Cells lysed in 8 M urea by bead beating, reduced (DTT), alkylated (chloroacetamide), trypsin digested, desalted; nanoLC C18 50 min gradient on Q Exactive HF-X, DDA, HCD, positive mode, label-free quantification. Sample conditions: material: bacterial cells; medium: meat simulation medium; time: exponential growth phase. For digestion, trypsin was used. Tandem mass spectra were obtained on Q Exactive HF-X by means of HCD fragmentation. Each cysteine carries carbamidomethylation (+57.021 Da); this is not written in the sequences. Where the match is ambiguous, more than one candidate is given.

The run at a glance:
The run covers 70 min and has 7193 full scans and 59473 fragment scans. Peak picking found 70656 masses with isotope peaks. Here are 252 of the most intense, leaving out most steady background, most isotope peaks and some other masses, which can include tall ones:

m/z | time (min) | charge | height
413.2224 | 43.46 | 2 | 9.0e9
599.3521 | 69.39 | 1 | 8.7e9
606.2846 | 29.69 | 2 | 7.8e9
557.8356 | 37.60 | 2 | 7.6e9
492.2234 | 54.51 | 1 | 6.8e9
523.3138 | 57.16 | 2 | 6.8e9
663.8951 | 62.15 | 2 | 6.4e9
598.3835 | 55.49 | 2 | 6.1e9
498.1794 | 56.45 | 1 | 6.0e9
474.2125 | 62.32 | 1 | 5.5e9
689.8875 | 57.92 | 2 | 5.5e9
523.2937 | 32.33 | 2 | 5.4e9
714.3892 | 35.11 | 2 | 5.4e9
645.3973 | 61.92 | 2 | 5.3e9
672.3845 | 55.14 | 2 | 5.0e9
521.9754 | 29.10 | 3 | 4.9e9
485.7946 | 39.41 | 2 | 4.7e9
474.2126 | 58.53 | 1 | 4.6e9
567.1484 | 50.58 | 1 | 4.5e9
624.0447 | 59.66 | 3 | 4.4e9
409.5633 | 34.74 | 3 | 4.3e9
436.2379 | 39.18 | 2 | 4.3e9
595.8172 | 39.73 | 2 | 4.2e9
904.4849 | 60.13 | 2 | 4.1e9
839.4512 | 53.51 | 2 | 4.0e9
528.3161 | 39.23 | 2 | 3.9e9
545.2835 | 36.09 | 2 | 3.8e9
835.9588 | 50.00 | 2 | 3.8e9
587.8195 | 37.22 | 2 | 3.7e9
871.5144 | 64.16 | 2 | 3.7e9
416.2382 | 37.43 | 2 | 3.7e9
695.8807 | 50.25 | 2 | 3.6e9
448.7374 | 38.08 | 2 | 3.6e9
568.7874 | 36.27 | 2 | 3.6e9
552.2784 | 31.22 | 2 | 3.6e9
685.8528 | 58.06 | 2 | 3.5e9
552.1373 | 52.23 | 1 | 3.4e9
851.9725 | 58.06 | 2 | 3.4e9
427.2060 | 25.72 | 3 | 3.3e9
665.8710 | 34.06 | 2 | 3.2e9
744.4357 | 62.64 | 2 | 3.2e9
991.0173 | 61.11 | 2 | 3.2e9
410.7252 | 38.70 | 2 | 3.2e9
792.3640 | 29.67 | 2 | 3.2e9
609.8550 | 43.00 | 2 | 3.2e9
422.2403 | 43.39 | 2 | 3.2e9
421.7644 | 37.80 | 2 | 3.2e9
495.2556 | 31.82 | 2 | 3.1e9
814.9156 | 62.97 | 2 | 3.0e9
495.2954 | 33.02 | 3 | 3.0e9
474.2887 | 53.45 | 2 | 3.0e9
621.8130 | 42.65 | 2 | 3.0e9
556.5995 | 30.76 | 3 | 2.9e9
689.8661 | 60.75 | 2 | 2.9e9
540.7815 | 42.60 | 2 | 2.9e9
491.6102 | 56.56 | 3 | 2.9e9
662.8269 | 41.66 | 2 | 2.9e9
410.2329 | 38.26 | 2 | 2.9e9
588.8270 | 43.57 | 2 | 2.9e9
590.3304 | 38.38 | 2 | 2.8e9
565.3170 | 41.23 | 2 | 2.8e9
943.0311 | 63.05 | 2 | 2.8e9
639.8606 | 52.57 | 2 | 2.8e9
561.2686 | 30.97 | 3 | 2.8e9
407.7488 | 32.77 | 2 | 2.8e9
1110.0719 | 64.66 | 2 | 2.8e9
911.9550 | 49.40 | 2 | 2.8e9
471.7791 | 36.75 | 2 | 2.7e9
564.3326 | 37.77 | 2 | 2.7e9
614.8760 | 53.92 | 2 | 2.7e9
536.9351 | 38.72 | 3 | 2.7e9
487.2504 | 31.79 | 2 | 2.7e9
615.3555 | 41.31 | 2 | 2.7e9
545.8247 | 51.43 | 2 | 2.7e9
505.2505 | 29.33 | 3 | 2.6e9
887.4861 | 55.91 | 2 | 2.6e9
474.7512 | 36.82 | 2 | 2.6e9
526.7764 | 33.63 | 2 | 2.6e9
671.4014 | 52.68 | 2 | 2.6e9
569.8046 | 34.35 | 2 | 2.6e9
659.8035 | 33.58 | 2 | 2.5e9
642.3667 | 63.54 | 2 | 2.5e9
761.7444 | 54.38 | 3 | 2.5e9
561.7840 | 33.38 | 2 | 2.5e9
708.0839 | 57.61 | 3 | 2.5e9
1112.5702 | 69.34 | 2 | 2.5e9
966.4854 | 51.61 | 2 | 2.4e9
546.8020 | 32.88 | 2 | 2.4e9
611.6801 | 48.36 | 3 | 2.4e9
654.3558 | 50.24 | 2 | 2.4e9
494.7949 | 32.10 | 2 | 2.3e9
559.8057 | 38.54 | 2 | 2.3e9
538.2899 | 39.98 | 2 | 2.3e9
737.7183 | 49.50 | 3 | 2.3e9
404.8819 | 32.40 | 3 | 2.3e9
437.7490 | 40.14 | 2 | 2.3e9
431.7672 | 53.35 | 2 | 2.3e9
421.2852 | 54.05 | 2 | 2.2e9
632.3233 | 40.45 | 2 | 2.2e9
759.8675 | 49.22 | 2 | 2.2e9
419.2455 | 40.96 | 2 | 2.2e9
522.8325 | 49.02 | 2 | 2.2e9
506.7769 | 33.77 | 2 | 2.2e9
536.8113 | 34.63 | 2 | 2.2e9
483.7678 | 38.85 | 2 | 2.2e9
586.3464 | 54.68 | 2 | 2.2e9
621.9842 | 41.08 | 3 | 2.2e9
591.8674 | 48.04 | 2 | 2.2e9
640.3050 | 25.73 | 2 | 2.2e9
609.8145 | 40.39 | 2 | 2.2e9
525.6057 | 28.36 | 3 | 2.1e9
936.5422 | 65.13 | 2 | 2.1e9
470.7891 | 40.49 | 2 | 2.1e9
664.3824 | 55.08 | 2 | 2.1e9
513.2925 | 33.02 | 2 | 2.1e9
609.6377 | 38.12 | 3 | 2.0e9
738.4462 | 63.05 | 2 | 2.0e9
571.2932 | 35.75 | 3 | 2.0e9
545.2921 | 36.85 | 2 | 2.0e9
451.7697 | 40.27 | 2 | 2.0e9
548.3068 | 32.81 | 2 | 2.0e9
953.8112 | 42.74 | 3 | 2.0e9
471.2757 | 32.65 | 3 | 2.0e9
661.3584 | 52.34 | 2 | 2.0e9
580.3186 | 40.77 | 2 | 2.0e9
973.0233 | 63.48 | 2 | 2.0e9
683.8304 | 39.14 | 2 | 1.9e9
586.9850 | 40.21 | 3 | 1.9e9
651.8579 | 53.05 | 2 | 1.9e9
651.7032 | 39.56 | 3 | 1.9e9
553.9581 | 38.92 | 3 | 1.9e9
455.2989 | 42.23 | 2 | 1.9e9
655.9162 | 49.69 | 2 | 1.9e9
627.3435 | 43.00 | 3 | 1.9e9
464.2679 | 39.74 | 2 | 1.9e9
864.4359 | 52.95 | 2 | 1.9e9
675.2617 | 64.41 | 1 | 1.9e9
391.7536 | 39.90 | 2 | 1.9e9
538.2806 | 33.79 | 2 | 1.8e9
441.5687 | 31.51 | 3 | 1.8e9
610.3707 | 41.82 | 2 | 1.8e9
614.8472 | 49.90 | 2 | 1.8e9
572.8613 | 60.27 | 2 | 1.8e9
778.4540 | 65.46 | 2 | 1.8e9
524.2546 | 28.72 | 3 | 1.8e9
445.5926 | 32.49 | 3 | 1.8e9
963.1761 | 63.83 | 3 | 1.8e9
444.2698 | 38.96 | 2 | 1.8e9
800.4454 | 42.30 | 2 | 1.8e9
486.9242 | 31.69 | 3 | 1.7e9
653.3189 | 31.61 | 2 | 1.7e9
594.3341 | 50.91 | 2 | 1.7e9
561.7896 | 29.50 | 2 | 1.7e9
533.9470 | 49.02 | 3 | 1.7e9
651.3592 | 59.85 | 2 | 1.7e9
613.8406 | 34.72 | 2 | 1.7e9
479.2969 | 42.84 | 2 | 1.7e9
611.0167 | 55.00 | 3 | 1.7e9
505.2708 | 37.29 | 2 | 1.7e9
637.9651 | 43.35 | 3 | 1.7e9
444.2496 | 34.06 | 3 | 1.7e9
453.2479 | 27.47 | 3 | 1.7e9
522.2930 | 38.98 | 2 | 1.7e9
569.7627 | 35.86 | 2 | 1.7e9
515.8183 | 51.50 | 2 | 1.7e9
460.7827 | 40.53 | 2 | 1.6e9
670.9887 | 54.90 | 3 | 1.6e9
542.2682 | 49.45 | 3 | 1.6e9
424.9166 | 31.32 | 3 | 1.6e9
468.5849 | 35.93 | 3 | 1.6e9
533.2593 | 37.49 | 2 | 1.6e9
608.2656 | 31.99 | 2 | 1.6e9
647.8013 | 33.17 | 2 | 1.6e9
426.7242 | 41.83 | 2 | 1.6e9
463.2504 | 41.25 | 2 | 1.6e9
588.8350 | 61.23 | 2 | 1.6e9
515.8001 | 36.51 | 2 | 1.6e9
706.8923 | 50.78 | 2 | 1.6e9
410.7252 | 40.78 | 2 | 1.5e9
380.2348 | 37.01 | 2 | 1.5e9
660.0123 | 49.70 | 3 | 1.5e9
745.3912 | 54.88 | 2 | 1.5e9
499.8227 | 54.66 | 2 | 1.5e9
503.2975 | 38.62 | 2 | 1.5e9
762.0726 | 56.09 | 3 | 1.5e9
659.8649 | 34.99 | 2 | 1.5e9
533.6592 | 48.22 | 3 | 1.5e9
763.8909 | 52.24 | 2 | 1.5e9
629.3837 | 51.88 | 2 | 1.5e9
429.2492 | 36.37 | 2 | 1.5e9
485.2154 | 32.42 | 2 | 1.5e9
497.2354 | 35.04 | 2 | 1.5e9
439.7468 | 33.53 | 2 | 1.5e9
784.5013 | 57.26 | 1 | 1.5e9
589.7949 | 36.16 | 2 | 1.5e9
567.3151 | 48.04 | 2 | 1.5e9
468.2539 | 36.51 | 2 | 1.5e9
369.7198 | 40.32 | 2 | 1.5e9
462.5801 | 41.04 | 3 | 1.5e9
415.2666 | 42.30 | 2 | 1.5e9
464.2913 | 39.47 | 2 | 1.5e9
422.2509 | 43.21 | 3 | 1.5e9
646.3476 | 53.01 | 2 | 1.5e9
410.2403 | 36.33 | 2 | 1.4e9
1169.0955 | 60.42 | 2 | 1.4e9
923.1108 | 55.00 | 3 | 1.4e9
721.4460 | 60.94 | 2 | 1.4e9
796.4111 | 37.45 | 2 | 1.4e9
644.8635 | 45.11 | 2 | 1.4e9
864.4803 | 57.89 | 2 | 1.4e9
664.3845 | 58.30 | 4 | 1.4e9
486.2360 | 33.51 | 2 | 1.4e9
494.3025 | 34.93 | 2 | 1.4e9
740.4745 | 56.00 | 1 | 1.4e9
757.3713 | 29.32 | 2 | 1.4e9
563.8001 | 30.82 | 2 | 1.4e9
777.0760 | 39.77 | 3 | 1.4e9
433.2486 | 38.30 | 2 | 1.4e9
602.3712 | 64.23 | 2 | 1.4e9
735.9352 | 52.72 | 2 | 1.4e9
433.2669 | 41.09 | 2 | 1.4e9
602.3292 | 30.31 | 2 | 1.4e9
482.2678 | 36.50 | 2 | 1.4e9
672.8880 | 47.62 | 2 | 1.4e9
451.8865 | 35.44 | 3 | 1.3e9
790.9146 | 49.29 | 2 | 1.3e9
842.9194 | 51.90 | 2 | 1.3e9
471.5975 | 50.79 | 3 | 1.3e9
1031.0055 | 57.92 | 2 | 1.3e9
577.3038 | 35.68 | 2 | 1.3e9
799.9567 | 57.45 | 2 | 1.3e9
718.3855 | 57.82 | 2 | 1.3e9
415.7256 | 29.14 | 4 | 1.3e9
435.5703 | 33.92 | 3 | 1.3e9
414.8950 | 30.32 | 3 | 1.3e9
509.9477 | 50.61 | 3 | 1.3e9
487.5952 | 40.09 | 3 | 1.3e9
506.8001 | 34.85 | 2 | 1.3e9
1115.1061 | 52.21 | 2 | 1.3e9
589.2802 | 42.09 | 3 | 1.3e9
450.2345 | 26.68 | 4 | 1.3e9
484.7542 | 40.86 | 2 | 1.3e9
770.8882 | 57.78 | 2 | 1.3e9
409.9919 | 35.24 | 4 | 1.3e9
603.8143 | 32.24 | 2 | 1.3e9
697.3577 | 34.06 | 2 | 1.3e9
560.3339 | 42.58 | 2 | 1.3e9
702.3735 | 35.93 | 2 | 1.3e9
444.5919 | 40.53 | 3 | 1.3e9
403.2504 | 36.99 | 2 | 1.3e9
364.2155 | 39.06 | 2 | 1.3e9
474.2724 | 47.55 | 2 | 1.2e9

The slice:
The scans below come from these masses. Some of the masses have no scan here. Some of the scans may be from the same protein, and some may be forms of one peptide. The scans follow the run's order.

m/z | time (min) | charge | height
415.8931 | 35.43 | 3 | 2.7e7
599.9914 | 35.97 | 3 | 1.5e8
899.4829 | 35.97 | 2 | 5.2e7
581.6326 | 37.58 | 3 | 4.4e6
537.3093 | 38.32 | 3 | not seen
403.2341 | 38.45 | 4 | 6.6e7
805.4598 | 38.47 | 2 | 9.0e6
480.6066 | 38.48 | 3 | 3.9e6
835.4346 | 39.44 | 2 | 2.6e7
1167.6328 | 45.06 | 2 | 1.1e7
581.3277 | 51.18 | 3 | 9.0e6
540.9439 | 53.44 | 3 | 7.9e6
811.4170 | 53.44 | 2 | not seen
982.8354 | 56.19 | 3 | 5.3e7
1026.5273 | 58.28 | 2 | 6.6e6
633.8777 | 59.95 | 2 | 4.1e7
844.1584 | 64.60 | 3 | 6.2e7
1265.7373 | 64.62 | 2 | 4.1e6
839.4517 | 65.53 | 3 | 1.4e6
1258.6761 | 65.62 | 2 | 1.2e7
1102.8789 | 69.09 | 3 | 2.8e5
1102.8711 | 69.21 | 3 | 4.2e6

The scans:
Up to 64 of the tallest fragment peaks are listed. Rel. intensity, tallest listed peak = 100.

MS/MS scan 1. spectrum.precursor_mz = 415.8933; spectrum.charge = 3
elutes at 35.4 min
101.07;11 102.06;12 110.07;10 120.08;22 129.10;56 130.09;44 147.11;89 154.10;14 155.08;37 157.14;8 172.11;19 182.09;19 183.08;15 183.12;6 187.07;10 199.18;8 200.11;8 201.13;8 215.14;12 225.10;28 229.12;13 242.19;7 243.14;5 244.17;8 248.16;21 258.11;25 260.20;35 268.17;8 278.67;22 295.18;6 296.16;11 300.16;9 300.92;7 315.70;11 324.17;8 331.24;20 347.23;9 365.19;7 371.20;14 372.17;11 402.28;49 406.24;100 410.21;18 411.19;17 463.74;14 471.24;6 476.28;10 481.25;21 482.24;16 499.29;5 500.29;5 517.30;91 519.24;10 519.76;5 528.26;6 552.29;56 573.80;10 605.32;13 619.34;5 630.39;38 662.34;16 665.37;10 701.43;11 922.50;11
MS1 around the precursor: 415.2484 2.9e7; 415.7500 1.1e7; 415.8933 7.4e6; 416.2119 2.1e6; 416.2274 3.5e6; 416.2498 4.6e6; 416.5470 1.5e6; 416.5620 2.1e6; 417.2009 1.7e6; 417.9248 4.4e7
Proposed sequence: VSHFLGEEVTK
Confidence: near certain
Close rivals: none
Source protein: SAM-dependent methyltransferase (CKN69_06010, A0A2R8A2J5)
Peak annotations:
102.06 → immonium E
110.07 → immonium H
120.08 → immonium F
129.10 → y1-H2O
130.09 → y1-NH3
147.11 → y1
248.16 → y2
300.16 → int(LGE)
324.17 → b3
347.23 → y3
471.24 → b4
476.28 → y4
573.80 → y10++
605.32 → y5
662.34 → y6
922.50 → y8

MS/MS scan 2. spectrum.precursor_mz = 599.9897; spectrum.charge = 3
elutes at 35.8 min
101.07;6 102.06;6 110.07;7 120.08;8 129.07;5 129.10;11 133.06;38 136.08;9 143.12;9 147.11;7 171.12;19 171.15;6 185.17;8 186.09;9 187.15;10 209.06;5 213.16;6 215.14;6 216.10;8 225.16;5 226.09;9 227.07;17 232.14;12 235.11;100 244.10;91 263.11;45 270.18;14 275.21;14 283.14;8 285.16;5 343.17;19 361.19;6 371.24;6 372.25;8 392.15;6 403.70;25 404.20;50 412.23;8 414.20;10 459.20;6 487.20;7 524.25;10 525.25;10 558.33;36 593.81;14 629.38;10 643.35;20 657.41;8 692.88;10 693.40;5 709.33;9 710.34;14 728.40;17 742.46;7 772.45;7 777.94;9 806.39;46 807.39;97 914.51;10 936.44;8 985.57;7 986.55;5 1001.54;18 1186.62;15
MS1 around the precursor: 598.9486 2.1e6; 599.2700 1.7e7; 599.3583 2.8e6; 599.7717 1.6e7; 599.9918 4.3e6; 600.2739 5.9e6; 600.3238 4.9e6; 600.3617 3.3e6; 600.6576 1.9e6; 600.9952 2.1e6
Proposed sequence: DQVAVVGQSGDLAPADKK
Confidence: near certain
Close rivals: none
Source protein: Pyrimidine-nucleoside phosphorylase (MX635_00300, A0AAW8R504)
Peak annotations:
101.07 → immonium Q
129.10 → y1-H2O
147.11 → y1
216.10 → a2
226.09 → b2-H2O
227.07 → b2-NH3
244.10 → b2
270.18 → int(VAV)
275.21 → y2
285.16 → int(VGQ)
343.17 → b3
412.23 → int(PADK)
414.20 → b4
558.33 → y5
593.81 → y12++
629.38 → y6
643.35 → y13++
692.88 → y14++
728.40 → y15++
742.46 → y7
777.94 → y16++
914.51 → y9
1001.54 → y10
1186.62 → y12
Another precursor seems to contribute: DFEPGQYEGR, 2+, precursor 599.27. Ions: y2 232.14, b2 263.11, y3 361.19, b3 392.15, y4 524.25, y6 709.33, y7 806.39

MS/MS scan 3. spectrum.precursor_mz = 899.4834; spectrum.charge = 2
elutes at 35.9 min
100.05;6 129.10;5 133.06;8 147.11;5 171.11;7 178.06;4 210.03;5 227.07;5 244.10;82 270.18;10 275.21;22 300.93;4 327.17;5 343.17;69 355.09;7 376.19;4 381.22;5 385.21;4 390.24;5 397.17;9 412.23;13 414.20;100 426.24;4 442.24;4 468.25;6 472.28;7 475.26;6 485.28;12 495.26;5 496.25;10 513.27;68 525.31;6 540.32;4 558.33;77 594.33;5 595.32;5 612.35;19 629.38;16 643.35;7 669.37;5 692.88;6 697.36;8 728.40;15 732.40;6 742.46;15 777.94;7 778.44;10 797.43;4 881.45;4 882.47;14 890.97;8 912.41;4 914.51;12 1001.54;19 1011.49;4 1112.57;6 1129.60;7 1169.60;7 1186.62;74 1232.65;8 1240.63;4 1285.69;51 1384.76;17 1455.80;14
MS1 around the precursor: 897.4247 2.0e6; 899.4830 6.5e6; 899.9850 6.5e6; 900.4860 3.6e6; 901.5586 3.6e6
Same neutral mass as scan 2, at another charge and at about the same time. Shared peaks include scan 2's y7, y9, y10, y12, y13++, y14++, y15++ and y16++.
Proposed sequence: DQVAVVGQSGDLAPADKK
Confidence: near certain
Close rivals: none
Source protein: Pyrimidine-nucleoside phosphorylase (MX635_00300, A0AAW8R504)
Peak annotations:
129.10 → y1-H2O
147.11 → y1
171.11 → int(VA)
227.07 → b2-NH3
244.10 → b2
270.18 → int(VAV)
275.21 → y2
343.17 → b3
390.24 → y3
412.23 → int(PADK)
414.20 → b4
485.28 → a5
495.26 → b5-H2O
496.25 → b5-NH3
513.27 → b5
540.32 → y5-H2O
558.33 → y5
594.33 → b6-H2O
595.32 → b6-NH3
612.35 → b6
643.35 → y13++
669.37 → b7
692.88 → y14++
728.40 → y15++
742.46 → y7
777.94 → y16++
778.44 → y16++ isotope
797.43 → b8
890.97 → p-NH3++
914.51 → y9
1001.54 → y10
1112.57 → y11-NH3
1129.60 → y11
1169.60 → b12
1186.62 → y12
1240.63 → b13
1285.69 → y13
1384.76 → y14
1455.80 → y15

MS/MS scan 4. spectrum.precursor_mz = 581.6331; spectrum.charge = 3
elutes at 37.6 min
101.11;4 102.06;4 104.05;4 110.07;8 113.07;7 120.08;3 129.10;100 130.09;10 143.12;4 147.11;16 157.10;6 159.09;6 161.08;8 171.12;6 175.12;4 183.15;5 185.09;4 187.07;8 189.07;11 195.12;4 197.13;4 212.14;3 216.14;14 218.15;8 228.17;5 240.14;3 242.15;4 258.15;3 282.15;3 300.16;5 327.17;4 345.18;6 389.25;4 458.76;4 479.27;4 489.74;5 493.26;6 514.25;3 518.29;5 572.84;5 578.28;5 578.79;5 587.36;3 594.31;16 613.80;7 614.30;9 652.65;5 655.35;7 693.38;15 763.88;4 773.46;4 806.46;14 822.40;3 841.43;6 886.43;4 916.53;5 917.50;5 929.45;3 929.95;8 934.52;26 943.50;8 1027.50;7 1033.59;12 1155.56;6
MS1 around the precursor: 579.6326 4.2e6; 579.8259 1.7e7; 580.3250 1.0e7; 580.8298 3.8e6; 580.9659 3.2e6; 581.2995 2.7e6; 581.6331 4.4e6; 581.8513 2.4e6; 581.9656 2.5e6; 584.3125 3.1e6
Proposed sequence: SKEGLAGAGEWHELEK at M+2
Confidence: near certain
Close rivals: none
Source protein: SAM-dependent methyltransferase (CKN69_06010, A0A2R8A2J5)
Peak annotations:
101.11 → immonium K
102.06 → immonium E
110.07 → immonium H
129.10 → y1-H2O
130.09 → y1-NH3
147.11 → y1
159.09 → immonium W
216.14 → b2
242.15 → int(GLA)
258.15 → b5++
282.15 → int(EGL-H2O)
300.16 → int(EGL)
327.17 → b3-H2O
345.18 → b3
389.25 → y3
514.25 → y8++
518.29 → y4
578.28 → y10++
578.79 → y10++ isotope
613.80 → y11++
614.30 → y11++ isotope
655.35 → y5
841.43 → y6
1027.50 → y8
1155.56 → y10

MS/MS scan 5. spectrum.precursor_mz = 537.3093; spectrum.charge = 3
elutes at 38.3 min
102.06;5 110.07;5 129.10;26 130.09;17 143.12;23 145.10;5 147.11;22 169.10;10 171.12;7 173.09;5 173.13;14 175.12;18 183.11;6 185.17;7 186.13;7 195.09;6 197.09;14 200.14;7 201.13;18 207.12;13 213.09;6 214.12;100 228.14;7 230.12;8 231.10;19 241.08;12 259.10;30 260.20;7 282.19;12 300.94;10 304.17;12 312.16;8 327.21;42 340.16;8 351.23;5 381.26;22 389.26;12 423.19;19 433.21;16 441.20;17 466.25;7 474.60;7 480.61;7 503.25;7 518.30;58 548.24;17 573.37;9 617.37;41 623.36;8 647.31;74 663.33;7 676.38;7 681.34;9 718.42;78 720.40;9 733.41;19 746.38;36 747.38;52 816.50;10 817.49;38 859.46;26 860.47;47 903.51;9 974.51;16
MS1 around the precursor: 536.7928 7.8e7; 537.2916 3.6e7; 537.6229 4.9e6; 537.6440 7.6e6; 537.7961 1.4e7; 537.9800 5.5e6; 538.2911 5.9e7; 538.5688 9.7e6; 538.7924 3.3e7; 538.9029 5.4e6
Proposed sequence: GLGHTGGTIDKLEAIK
Confidence: very likely
Close rivals: none
Source protein: Pyrimidine-nucleoside phosphorylase (MX635_00300, A0AAW8R504)
Peak annotations:
102.06 → immonium E
110.07 → immonium H
129.10 → y1-H2O
130.09 → y1-NH3
143.12 → a2
147.11 → y1
171.12 → b2
200.14 → a3
228.14 → b3
260.20 → y2
351.23 → y6++
466.25 → b5
480.61 → y14+++
518.30 → y15+++
573.37 → y5
623.36 → y12++
663.33 → b8-H2O
681.34 → b8
720.40 → y14++
816.50 → y7
Another precursor seems to contribute: VNLVVDEER, 2+, precursor 536.79. Ions: y1 175.12, b2 214.12, y2 304.17, b3 327.21, y3 433.21, y4 548.24, y5 647.31, y6 746.38, y7 859.46

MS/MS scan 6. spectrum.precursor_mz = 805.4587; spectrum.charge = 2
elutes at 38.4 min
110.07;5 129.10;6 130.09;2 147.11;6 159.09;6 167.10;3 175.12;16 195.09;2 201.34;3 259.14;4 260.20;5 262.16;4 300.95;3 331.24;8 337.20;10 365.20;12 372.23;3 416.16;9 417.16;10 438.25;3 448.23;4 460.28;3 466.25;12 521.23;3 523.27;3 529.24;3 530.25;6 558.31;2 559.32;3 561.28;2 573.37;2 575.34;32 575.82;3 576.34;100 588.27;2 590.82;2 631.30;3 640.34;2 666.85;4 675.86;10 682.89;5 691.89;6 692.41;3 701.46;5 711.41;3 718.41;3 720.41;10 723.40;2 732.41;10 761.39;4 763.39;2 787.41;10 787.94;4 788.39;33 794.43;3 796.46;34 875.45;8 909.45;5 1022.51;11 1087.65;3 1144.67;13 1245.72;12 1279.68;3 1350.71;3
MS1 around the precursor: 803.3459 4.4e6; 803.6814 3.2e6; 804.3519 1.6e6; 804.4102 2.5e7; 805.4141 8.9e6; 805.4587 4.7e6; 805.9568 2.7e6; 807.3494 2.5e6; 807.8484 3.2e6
Same neutral mass as scan 5, in a different charge state and at about the same time. Recurring here: scan 5's b5, y1, y2, y5 and y14++.
Proposed sequence: GLGHTGGTIDKLEAIK
Confidence: near certain
Close rivals: none
Source protein: Pyrimidine-nucleoside phosphorylase (MX635_00300, A0AAW8R504)
Peak annotations:
110.07 → immonium H
129.10 → y1-H2O
130.09 → y1-NH3
147.11 → y1
260.20 → y2
331.24 → y3
337.20 → a4
365.20 → b4
438.25 → a5
448.23 → b5-H2O
460.28 → y4
466.25 → b5
523.27 → b6
573.37 → y5
575.82 → b12++
640.34 → b13++
666.85 → b14-H2O++
675.86 → b14++
682.89 → y13-H2O++
691.89 → y13++
701.46 → y6
711.41 → y14-H2O++
720.41 → y14++
723.40 → b15-H2O++
732.41 → b15++
794.43 → b9
796.46 → p-H2O++
909.45 → b10
1087.65 → y10
1144.67 → y11
1245.72 → y12
1279.68 → b13
1350.71 → b14

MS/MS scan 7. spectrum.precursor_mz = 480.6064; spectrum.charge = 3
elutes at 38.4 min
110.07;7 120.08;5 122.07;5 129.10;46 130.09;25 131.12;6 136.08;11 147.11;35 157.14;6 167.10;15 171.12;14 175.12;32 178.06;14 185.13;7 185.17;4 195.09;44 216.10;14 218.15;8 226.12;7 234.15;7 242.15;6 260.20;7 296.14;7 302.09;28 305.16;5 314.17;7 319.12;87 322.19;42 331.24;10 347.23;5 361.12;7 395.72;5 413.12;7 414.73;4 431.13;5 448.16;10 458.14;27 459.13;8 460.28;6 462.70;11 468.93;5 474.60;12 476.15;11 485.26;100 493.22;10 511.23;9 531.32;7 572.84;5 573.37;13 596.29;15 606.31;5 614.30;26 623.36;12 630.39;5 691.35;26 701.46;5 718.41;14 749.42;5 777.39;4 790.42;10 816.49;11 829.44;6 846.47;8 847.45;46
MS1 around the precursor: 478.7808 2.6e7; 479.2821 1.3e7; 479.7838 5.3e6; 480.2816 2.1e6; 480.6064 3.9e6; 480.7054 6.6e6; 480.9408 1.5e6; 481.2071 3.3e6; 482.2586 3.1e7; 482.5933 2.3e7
Relative to scan 6, this peptide measures about 170.11 Da lighter. The two peak together, so the shorter may have broken off the longer in the ion source. The peaks in common include scan 6's y1, y2, y3, y4, y5 and y6. Shifted by that mass: scan 6's b4 to 195.09 (b2 here), b5 to 296.14 (b3 here).
Proposed sequence: GHTGGTIDKLEAIK
Confidence: near certain
Close rivals: none
Source protein: Pyrimidine-nucleoside phosphorylase (MX635_00300, A0AAW8R504)
Peak annotations:
110.07 → immonium H
129.10 → y1-H2O
130.09 → y1-NH3
147.11 → y1
167.10 → a2
195.09 → b2
216.10 → int(TGG)
260.20 → y2
296.14 → b3
314.17 → int(LEA)
331.24 → y3
460.28 → y4
474.60 → p-H2O+++
493.22 → b6-H2O
511.23 → b6
572.84 → y11++
573.37 → y5
606.31 → b7-H2O
623.36 → y12++
701.46 → y6
816.49 → y7

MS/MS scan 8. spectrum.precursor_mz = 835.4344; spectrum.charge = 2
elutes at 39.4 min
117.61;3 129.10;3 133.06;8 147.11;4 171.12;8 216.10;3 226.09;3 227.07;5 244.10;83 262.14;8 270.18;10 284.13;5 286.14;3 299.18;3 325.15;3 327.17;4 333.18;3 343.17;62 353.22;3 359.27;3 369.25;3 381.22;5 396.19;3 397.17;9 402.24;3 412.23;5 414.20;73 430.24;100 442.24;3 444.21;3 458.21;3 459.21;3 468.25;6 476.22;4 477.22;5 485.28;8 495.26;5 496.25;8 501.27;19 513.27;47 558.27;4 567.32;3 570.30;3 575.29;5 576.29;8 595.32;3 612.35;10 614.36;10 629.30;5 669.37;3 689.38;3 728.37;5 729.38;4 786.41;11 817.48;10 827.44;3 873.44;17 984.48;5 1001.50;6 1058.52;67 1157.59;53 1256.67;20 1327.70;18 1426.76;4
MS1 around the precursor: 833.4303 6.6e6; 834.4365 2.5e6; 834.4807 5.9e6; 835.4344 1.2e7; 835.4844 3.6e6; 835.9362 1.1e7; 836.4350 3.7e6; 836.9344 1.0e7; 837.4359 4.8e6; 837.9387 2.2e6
Against scan 2, the neutral mass is about 128.09 Da lighter. Shared peaks include scan 2's b2, b3, b4 and y1. Moved by the same mass: scan 2's y5 to 430.24 (y4 here), y6 to 501.27 (y5 here), y7 to 614.36 (y6 here), y9 to 786.41 (y8 here), y10 to 873.44 (y9 here).
Proposed sequence: DQVAVVGQSGDLAPADK
Confidence: near certain
Close rivals: none
Source protein: Pyrimidine-nucleoside phosphorylase (MX635_00300, A0AAW8R504)
Peak annotations:
129.10 → y1-H2O
147.11 → y1
171.12 → int(VA)
216.10 → a2
226.09 → b2-H2O
227.07 → b2-NH3
244.10 → b2
262.14 → y2
270.18 → int(VAV)
284.13 → int(PAD)
286.14 → int(GDL)
299.18 → int(QVA)
325.15 → b3-H2O
333.18 → y3
343.17 → b3
353.22 → int(LAPA)
369.25 → int(VAVV)
396.19 → b4-H2O
397.17 → b4-NH3
412.23 → y4-H2O
414.20 → b4
430.24 → y4
485.28 → a5
495.26 → b5-H2O
496.25 → b5-NH3
501.27 → y5
513.27 → b5
570.30 → y12-H2O++
595.32 → b6-NH3
612.35 → b6
614.36 → y6
669.37 → b7
729.38 → y7
786.41 → y8
873.44 → y9
984.48 → y10-NH3
1001.50 → y10
1058.52 → y11
1157.59 → y12
1256.67 → y13
1327.70 → y14
1426.76 → y15

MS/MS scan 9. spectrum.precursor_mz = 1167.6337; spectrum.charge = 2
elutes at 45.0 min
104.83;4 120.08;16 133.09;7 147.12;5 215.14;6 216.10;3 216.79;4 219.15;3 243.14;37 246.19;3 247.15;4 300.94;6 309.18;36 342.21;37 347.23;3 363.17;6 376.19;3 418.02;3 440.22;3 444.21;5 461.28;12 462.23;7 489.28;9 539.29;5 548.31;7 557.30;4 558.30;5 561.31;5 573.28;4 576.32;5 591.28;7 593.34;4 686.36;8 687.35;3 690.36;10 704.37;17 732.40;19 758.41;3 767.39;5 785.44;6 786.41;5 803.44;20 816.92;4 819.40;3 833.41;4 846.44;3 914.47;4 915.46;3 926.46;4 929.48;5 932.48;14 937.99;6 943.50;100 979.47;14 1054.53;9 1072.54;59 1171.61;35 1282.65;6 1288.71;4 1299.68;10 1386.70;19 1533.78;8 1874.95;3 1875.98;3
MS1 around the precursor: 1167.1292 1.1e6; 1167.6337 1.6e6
Proposed sequence: unidentified

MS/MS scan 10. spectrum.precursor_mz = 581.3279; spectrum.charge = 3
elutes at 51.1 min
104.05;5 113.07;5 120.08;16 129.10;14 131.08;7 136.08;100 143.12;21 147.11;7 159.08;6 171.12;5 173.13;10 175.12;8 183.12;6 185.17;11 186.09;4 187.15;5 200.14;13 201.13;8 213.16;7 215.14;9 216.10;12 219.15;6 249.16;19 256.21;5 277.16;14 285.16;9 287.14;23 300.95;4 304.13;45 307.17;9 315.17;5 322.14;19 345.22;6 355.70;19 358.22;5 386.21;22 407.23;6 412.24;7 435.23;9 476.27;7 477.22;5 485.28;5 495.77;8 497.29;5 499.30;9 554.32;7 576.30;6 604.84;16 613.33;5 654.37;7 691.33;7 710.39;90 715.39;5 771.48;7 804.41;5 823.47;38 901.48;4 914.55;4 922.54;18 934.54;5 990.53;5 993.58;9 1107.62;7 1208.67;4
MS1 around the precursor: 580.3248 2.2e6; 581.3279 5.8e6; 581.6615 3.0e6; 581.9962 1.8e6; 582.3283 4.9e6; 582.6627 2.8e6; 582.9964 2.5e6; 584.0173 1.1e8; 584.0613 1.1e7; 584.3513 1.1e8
Proposed sequence: unknown

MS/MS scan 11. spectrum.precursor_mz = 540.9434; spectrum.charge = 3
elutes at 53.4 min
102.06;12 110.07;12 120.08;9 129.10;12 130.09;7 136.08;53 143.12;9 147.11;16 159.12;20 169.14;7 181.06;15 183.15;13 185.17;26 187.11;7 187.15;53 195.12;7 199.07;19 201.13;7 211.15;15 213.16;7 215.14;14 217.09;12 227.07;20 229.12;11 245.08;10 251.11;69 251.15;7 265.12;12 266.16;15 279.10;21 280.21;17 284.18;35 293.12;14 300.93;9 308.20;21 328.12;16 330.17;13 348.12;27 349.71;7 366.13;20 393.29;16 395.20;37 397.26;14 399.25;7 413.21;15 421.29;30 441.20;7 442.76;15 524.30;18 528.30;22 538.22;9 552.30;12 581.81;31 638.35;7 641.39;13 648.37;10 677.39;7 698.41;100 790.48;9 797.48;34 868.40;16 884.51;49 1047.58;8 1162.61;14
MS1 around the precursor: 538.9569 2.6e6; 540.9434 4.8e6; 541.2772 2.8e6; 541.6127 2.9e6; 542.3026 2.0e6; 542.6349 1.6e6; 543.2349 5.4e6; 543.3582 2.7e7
Proposed sequence: EDTIDYSVGLMLHK
Confidence: near certain
Close rivals: none
Source protein: Pyrimidine-nucleoside phosphorylase (MX635_00300, A0AAW8R504)
Peak annotations:
102.06 → a1
110.07 → immonium H
129.10 → y1-H2O
130.09 → y1-NH3
136.08 → immonium Y
147.11 → y1
159.12 → int(SV-CO)
187.11 → int(SV)
187.15 → int(TI-CO)
201.13 → int(ID-CO)
215.14 → int(TI)
217.09 → a2
227.07 → b2-H2O
229.12 → int(ID)
245.08 → b2
251.11 → int(YS)
266.16 → y2-H2O
279.10 → int(DY)
284.18 → y2
328.12 → b3-H2O
330.17 → int(DTI)
348.12 → int(DYS-H2O)
349.71 → y6++
366.13 → int(DYS)
397.26 → y3
399.25 → y7++
441.20 → b4-H2O
442.76 → y8++
524.30 → y9++
528.30 → y4
581.81 → y10++
638.35 → y11++
641.39 → y5
698.41 → y6
797.48 → y7
884.51 → y8
1047.58 → y9
1162.61 → y10

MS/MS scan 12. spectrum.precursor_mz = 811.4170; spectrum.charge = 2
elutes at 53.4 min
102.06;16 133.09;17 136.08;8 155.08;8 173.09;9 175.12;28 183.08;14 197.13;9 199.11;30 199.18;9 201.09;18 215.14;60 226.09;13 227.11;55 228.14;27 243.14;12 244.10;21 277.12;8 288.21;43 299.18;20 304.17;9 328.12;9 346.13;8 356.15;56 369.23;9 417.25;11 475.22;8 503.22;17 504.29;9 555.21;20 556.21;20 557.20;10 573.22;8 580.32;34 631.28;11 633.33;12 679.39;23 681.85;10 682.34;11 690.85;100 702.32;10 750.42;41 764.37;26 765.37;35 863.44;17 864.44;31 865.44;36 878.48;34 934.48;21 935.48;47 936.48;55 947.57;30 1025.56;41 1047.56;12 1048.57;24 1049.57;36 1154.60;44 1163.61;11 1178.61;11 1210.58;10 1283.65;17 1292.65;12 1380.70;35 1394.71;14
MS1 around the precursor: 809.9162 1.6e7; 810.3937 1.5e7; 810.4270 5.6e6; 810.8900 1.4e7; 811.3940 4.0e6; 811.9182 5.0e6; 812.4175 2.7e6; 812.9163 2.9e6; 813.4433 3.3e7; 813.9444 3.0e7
Proposed sequence: EDTIDYSVGLMLHK at M+1
Confidence: long shot
Close rivals: none
Source protein: Pyrimidine-nucleoside phosphorylase (MX635_00300, A0AAW8R504), if the peptide is right
Peak annotations:
102.06 → a1
136.08 → immonium Y
328.12 → b3-H2O
346.13 → b3
1047.56 → y9
1048.57 → y9 isotope

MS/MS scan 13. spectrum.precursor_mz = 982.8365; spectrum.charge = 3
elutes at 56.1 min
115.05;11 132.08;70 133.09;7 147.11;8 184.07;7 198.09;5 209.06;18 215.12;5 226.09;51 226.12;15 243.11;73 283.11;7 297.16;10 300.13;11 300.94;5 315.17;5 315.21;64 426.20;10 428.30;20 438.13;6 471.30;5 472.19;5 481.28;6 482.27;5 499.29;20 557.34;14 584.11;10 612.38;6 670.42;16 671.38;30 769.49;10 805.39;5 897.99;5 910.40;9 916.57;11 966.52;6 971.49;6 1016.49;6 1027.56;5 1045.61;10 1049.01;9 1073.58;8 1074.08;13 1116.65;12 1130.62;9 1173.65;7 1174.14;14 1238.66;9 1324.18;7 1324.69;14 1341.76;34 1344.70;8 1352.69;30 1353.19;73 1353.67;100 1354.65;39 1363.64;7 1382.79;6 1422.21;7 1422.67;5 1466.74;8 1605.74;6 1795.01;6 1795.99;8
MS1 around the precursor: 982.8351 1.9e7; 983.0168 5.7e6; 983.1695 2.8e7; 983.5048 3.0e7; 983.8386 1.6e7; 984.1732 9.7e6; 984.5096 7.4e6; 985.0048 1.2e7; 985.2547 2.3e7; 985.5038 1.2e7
Proposed sequence: NQGGDESIVDHPENLPQAEFVIELPAK
Confidence: near certain
Close rivals: none
Source protein: a variant or close relative of Pyrimidine-nucleoside phosphorylase (MX635_00300, A0AAW8R504)
Peak annotations:
115.05 → int(GG)
147.11 → y1
215.12 → a2
226.09 → b2-NH3
226.12 → int(PQ)
243.11 → b2
283.11 → b3-NH3
297.16 → int(PQA)
300.13 → b3
315.21 → y3
426.20 → int(PQAE)
428.30 → y4
472.19 → b5
557.34 → y5
670.42 → y6
671.38 → y12++
769.49 → y7
897.99 → y16++
916.57 → y8
966.52 → y17++
1045.61 → y9
1073.58 → y19++
1074.08 → y19++ isotope
1116.65 → y10
1324.18 → y24++
1341.76 → y12
1352.69 → y25++
1353.19 → y25++ isotope
1605.74 → b15

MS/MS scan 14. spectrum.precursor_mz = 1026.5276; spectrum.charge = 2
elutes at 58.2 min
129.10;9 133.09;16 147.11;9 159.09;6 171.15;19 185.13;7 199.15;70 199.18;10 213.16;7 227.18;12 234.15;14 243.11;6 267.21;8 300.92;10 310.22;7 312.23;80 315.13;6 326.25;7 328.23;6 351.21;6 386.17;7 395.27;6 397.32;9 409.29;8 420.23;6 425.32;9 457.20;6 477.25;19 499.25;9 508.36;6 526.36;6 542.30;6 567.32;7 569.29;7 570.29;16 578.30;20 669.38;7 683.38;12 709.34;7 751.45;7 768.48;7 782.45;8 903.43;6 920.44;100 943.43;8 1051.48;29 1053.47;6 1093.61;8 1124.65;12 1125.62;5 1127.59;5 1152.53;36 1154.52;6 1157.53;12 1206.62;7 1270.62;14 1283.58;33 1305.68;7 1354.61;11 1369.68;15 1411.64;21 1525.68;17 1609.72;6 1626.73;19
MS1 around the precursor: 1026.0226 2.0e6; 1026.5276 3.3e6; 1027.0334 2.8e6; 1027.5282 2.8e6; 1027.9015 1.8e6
Proposed sequence: VVLLTNGAMTMPNMTGWSK at M+1
Confidence: very likely
Close rivals: none
Source protein: Penicillin-binding protein (CKN69_12160, A0A2R8A1Y5)
Peak annotations:
129.10 → y1-H2O
147.11 → y1
159.09 → immonium W
171.15 → a2
199.15 → b2
213.16 → int(VL)
227.18 → int(LL)
234.15 → y2
243.11 → int(NGA)
310.22 → int(LLT-H2O)
312.23 → b3
326.25 → int(VLL)
328.23 → int(LLT)
397.32 → a4
420.23 → y3
425.32 → b4
477.25 → y4
508.36 → b5-H2O
526.36 → b5
578.30 → y5
709.34 → y6
768.48 → b8
920.44 → y8
1051.48 → y9
1152.53 → y10
1283.58 → y11
1354.61 → y12
1411.64 → y13
1525.68 → y14
1626.73 → y15

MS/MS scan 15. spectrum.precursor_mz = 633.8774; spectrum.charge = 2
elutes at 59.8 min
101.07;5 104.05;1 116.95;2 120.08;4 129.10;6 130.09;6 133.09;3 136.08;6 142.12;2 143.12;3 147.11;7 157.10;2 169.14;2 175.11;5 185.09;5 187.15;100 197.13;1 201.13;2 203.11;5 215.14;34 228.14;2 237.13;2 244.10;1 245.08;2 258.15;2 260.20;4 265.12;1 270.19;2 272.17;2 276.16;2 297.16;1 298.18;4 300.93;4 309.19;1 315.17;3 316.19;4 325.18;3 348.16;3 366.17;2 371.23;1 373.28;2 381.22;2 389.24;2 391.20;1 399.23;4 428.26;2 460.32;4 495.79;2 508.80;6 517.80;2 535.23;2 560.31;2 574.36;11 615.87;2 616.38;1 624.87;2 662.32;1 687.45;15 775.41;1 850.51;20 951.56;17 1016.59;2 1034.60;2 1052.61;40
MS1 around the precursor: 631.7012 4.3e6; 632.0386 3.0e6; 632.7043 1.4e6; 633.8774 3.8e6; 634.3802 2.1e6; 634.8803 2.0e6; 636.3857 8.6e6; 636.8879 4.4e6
Proposed sequence: TLTTYLNSLLK
Confidence: near certain
Close rivals: none
Source protein: SAM-dependent methyltransferase (CKN69_06010, A0A2R8A2J5)
Peak annotations:
129.10 → y1-H2O
130.09 → y1-NH3
136.08 → immonium Y
147.11 → y1
175.11 → int(TT-CO)
185.09 → int(TT-H2O)
187.15 → a2
197.13 → b2-H2O
201.13 → int(SL)
203.11 → int(TT)
215.14 → b2
228.14 → int(LN)
237.13 → int(TY-CO)
260.20 → y2
265.12 → int(TY)
297.16 → int(LNS-H2O)
298.18 → b3-H2O
315.17 → int(LNS)
316.19 → b3
348.16 → int(TTY-H2O)
366.17 → int(TTY)
373.28 → y3
391.20 → int(YLN)
399.23 → b4-H2O
428.26 → int(LNSL)
460.32 → y4
517.80 → y9-H2O++
574.36 → y5
624.87 → p-H2O++
687.45 → y6
850.51 → y7
951.56 → y8
1034.60 → y9-H2O
1052.61 → y9

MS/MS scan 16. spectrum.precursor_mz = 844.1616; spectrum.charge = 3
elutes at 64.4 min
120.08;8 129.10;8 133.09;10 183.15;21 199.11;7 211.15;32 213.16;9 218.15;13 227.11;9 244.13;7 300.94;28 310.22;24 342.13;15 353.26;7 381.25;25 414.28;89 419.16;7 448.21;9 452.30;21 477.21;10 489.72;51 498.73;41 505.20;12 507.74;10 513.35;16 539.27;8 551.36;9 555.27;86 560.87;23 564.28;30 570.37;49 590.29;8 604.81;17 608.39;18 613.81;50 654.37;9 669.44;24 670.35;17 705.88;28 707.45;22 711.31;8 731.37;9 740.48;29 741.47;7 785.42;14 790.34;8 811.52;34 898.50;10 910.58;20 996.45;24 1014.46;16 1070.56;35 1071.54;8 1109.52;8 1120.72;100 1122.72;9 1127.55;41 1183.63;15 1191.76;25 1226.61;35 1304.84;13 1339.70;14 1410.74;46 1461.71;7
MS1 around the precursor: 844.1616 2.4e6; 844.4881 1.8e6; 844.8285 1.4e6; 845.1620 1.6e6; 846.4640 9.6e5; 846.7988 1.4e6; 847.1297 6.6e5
Proposed sequence: HSTGGVGDTTTLVLAPLVAAVGVPVAK
Confidence: likely
Close rivals: HSTGGVGDTTTIVLAPLVAAVGVPVAK (long shot)
Leucine and isoleucine cannot be told apart here.
Source protein: Pyrimidine-nucleoside phosphorylase (MX635_00300, A0AAW8R504)
Peak annotations, taking the likeliest candidate:
129.10 → y1-H2O
183.15 → int(PL-CO)
211.15 → int(PL)
213.16 → int(LV)
218.15 → y2
310.22 → int(PLV)
381.25 → int(VLAP)
414.28 → y4
448.21 → b10-H2O++
452.30 → int(PLVAA)
498.73 → b11-H2O++
507.74 → b11++
513.35 → y5
539.27 → b6
551.36 → int(PLVAAV)
555.27 → b12-H2O++
560.87 → y12++
564.28 → b12++
570.37 → y6
604.81 → b13-H2O++
613.81 → b13++
669.44 → y7
705.88 → b15++
711.31 → b8
740.48 → y8
811.52 → y9
910.58 → y10
996.45 → b11-H2O
1014.46 → b11
1120.72 → y12
1127.55 → b12
1191.76 → y13
1226.61 → b13
1304.84 → y14
1339.70 → b14
1410.74 → b15

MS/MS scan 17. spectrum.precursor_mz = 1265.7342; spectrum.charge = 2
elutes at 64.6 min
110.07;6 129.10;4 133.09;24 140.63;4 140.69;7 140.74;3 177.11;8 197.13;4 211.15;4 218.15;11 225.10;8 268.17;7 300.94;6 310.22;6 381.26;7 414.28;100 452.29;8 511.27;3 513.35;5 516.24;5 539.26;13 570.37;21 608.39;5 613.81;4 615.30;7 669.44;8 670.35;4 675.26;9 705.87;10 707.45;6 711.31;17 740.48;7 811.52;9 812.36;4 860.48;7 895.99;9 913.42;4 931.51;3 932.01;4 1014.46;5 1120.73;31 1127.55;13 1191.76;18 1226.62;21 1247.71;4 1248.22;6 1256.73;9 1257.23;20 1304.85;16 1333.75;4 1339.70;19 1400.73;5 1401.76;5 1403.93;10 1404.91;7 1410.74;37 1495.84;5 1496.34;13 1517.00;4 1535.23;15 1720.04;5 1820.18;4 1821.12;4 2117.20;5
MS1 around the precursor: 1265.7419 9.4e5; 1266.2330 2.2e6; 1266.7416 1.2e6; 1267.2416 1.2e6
Proposed sequence: HSTGGVGDTTTLVLAPLVAAVGVPVAK
Confidence: likely
Close rivals: HSTGGVGDTTTIVLAPLVAAVGVPVAK (long shot)
Leucine and isoleucine cannot be told apart here.
Source protein: Pyrimidine-nucleoside phosphorylase (MX635_00300, A0AAW8R504)
Peak annotations, taking the likeliest candidate:
110.07 → immonium H
129.10 → y1-H2O
197.13 → int(VP)
211.15 → int(PL)
218.15 → y2
225.10 → b2
268.17 → int(PVA)
310.22 → int(PLV)
381.26 → int(VLAP)
414.28 → y4
452.29 → int(PLVAA)
511.27 → a6
513.35 → y5
539.26 → b6
570.37 → y6
613.81 → b13++
669.44 → y7
670.35 → b14++
705.87 → b15++
711.31 → b8
740.48 → y8
811.52 → y9
812.36 → b9
860.48 → b18++
895.99 → b19++
913.42 → b10
931.51 → b20++
932.01 → b20++ isotope
1014.46 → b11
1120.73 → y12
1127.55 → b12
1191.76 → y13
1226.62 → b13
1256.73 → p-H2O++
1257.23 → p-NH3++
1304.85 → y14
1339.70 → b14
1403.93 → y15
1410.74 → b15
1517.00 → y16
2117.20 → b23

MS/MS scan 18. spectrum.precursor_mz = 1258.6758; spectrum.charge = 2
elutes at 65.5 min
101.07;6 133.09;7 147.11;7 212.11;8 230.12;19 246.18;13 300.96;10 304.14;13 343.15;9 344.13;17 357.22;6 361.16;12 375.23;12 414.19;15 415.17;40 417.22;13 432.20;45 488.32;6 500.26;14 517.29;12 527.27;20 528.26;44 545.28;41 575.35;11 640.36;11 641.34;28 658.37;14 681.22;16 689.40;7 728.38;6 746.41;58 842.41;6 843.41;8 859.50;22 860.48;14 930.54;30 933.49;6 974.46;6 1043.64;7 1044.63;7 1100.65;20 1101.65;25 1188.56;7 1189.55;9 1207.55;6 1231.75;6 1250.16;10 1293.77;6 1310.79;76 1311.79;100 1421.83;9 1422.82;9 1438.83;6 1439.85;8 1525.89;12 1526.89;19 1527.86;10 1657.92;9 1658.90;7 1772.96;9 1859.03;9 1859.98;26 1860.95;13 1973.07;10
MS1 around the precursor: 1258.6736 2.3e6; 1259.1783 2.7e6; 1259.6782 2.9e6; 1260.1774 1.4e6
Proposed sequence: QTMAIISDMSQPLGLAIGNSLEVK
Confidence: near certain
Close rivals: none
Source protein: Pyrimidine-nucleoside phosphorylase (MX635_00300, A0AAW8R504)
Peak annotations:
101.07 → a1
147.11 → y1
212.11 → b2-H2O
230.12 → b2
246.18 → y2
304.14 → int(TMA)
343.15 → b3-H2O
344.13 → b3-NH3
357.22 → y3-H2O
361.16 → b3
375.23 → y3
414.19 → b4-H2O
415.17 → b4-NH3
417.22 → int(TMAI)
432.20 → b4
488.32 → y4
517.29 → a5
527.27 → b5-H2O
528.26 → b5-NH3
545.28 → b5
575.35 → y5
640.36 → b6-H2O
641.34 → b6-NH3
658.37 → b6
689.40 → y6
746.41 → y7
842.41 → b8-H2O
859.50 → y8
930.54 → y9
974.46 → b9-NH3
1100.65 → y11
1101.65 → y11 isotope
1188.56 → b11-H2O
1189.55 → b11-NH3
1250.16 → p-NH3++
1310.79 → y13
1311.79 → y13 isotope
1421.83 → y14-NH3
1422.82 → y14-NH3 isotope
1525.89 → y15
1526.89 → y15 isotope

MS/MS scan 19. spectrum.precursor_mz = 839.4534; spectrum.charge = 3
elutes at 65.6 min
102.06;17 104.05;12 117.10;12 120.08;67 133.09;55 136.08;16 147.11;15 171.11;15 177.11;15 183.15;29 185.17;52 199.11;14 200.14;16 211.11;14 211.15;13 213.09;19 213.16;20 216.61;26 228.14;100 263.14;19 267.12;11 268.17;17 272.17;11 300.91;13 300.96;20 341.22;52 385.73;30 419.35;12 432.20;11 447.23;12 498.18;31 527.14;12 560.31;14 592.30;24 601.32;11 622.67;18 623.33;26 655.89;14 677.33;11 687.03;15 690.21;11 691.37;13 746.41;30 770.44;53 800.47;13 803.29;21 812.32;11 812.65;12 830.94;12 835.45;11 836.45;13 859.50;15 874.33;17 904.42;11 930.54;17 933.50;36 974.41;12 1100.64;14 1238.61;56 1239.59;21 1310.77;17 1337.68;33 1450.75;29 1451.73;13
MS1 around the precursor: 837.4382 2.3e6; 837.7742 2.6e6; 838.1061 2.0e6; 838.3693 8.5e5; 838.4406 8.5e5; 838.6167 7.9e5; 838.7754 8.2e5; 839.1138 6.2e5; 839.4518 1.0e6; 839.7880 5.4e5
Same neutral mass as scan 18, in a different charge state and at about the same time. Shared peaks include scan 18's b4, y1, y7, y8, y9, y11 and y13.
Proposed sequence: QTMAIISDMSQPLGLAIGNSLEVK
Confidence: very likely
Close rivals: none
Source protein: Pyrimidine-nucleoside phosphorylase (MX635_00300, A0AAW8R504)
Peak annotations:
102.06 → immonium E
104.05 → immonium M
147.11 → y1
213.09 → b2-NH3
432.20 → b4
655.89 → y13++
746.41 → y7
859.50 → y8
930.54 → y9
1100.64 → y11
1310.77 → y13

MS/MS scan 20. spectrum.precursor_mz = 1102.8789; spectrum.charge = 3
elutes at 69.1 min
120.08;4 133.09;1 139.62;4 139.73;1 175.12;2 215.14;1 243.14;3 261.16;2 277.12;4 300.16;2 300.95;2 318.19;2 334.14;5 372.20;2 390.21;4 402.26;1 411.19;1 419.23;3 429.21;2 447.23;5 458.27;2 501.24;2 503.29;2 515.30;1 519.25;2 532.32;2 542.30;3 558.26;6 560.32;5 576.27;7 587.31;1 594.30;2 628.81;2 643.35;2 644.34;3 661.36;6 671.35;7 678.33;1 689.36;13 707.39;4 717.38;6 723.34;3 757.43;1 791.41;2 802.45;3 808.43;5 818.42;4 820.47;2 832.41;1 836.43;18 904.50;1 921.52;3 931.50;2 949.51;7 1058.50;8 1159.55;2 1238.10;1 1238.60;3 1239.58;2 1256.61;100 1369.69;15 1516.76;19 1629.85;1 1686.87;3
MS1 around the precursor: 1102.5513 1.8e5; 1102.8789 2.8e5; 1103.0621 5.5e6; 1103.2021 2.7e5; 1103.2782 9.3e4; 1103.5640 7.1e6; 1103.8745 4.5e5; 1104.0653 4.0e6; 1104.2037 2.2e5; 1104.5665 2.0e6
Proposed sequence: DMTNQEITDLTMAM(ox)VESGEQIDLSAIHGIK
Confidence: long shot
Close rivals: DMTNQEITDLTM(ox)AMVESGEQIDLSAIHGIK (long shot)
These differ only in where the modification sits.
Source protein: Pyrimidine-nucleoside phosphorylase (MX635_00300, A0AAW8R504), if the peptide is right
Peak annotations, taking the likeliest candidate:
1238.10 → y23++
1238.60 → y23++ isotope

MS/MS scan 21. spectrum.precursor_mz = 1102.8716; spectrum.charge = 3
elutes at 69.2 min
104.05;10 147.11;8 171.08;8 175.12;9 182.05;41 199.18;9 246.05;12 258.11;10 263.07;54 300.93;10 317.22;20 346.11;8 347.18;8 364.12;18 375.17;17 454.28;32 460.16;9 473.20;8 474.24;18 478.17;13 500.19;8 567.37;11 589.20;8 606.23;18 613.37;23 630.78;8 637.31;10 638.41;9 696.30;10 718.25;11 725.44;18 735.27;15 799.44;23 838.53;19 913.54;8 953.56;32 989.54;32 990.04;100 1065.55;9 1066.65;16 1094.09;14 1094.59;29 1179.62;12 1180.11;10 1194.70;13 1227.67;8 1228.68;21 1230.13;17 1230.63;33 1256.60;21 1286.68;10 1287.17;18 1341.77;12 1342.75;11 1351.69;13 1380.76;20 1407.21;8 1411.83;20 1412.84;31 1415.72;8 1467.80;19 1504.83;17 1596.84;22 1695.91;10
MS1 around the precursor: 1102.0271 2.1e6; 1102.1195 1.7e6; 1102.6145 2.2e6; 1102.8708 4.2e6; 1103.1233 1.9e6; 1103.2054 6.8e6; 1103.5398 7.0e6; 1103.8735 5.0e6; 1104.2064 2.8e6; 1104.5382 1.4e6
Proposed sequence: DM(ox)TNQEITDLTMAMVESGEQIDLSAIHGIK
Confidence: near certain
Close rivals: none
Source protein: Pyrimidine-nucleoside phosphorylase (MX635_00300, A0AAW8R504)
Peak annotations:
104.05 → immonium M
147.11 → y1
263.07 → b2
317.22 → y3
346.11 → b3-H2O
364.12 → b3
454.28 → y4
460.16 → b4-H2O
473.20 → int(TNQE)
478.17 → b4
567.37 → y5
589.20 → b5-NH3
606.23 → b5
638.41 → y6
718.25 → b6-NH3
725.44 → y7
735.27 → b6
838.53 → y8
953.56 → y9
1065.55 → y20++
1066.65 → y10
1194.70 → y11
1230.13 → y23++
1230.63 → y23++ isotope
1286.68 → y24++
1287.17 → y24++ isotope
1380.76 → y13
1467.80 → y14
1596.84 → y15
1695.91 → y16

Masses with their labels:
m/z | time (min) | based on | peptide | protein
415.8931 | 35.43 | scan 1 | VSHFLGEEVTK | SAM-dependent methyltransferase (A0A2R8A2J5)
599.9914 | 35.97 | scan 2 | DQVAVVGQSGDLAPADKK | Pyrimidine-nucleoside phosphorylase (A0AAW8R504)
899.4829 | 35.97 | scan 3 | DQVAVVGQSGDLAPADKK | Pyrimidine-nucleoside phosphorylase (A0AAW8R504)
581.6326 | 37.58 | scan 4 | SKEGLAGAGEWHELEK at M+2 | SAM-dependent methyltransferase (A0A2R8A2J5)
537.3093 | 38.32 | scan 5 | GLGHTGGTIDKLEAIK | Pyrimidine-nucleoside phosphorylase (A0AAW8R504)
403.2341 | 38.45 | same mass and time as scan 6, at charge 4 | GLGHTGGTIDKLEAIK | Pyrimidine-nucleoside phosphorylase (A0AAW8R504)
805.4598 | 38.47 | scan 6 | GLGHTGGTIDKLEAIK | Pyrimidine-nucleoside phosphorylase (A0AAW8R504)
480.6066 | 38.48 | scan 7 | GHTGGTIDKLEAIK | Pyrimidine-nucleoside phosphorylase (A0AAW8R504)
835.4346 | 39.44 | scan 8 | DQVAVVGQSGDLAPADK | Pyrimidine-nucleoside phosphorylase (A0AAW8R504)
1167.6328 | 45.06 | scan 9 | not assigned | -
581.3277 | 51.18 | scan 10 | not assigned | -
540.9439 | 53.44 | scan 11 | EDTIDYSVGLMLHK | Pyrimidine-nucleoside phosphorylase (A0AAW8R504)
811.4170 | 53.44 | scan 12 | EDTIDYSVGLMLHK at M+1 (only a guess) | Pyrimidine-nucleoside phosphorylase (A0AAW8R504), if the peptide is right
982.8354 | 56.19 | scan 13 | NQGGDESIVDHPENLPQAEFVIELPAK | a variant or close relative of Pyrimidine-nucleoside phosphorylase (A0AAW8R504)
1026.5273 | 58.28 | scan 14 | VVLLTNGAMTMPNMTGWSK at M+1 | Penicillin-binding protein (A0A2R8A1Y5)
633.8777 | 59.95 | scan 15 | TLTTYLNSLLK | SAM-dependent methyltransferase (A0A2R8A2J5)
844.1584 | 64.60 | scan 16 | HSTGGVGDTTTLVLAPLVAAVGVPVAK (I or L uncertain) | Pyrimidine-nucleoside phosphorylase (A0AAW8R504)
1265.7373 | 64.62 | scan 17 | HSTGGVGDTTTLVLAPLVAAVGVPVAK (I or L uncertain) | Pyrimidine-nucleoside phosphorylase (A0AAW8R504)
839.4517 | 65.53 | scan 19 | QTMAIISDMSQPLGLAIGNSLEVK | Pyrimidine-nucleoside phosphorylase (A0AAW8R504)
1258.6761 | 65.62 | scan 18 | QTMAIISDMSQPLGLAIGNSLEVK | Pyrimidine-nucleoside phosphorylase (A0AAW8R504)
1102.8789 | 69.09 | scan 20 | DMTNQEITDLTMAM(ox)VESGEQIDLSAIHGIK (only a guess) | Pyrimidine-nucleoside phosphorylase (A0AAW8R504), if the peptide is right
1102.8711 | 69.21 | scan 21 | DM(ox)TNQEITDLTMAMVESGEQIDLSAIHGIK | Pyrimidine-nucleoside phosphorylase (A0AAW8R504)

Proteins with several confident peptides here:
- Scans 1, 4 and 15: 3 peptides of SAM-dependent methyltransferase (CKN69_06010, A0A2R8A2J5). These scans cover residues 21-36, 179-189 and 193-203 of its 244 residues.
- Scans 2, 3, 5, 6, 7, 8, 11, 13, 16, 17, 18, 19 and 21: 9 peptides of Pyrimidine-nucleoside phosphorylase (MX635_00300, A0AAW8R504) or of its close relatives. Scans 12 and 20 may belong here too.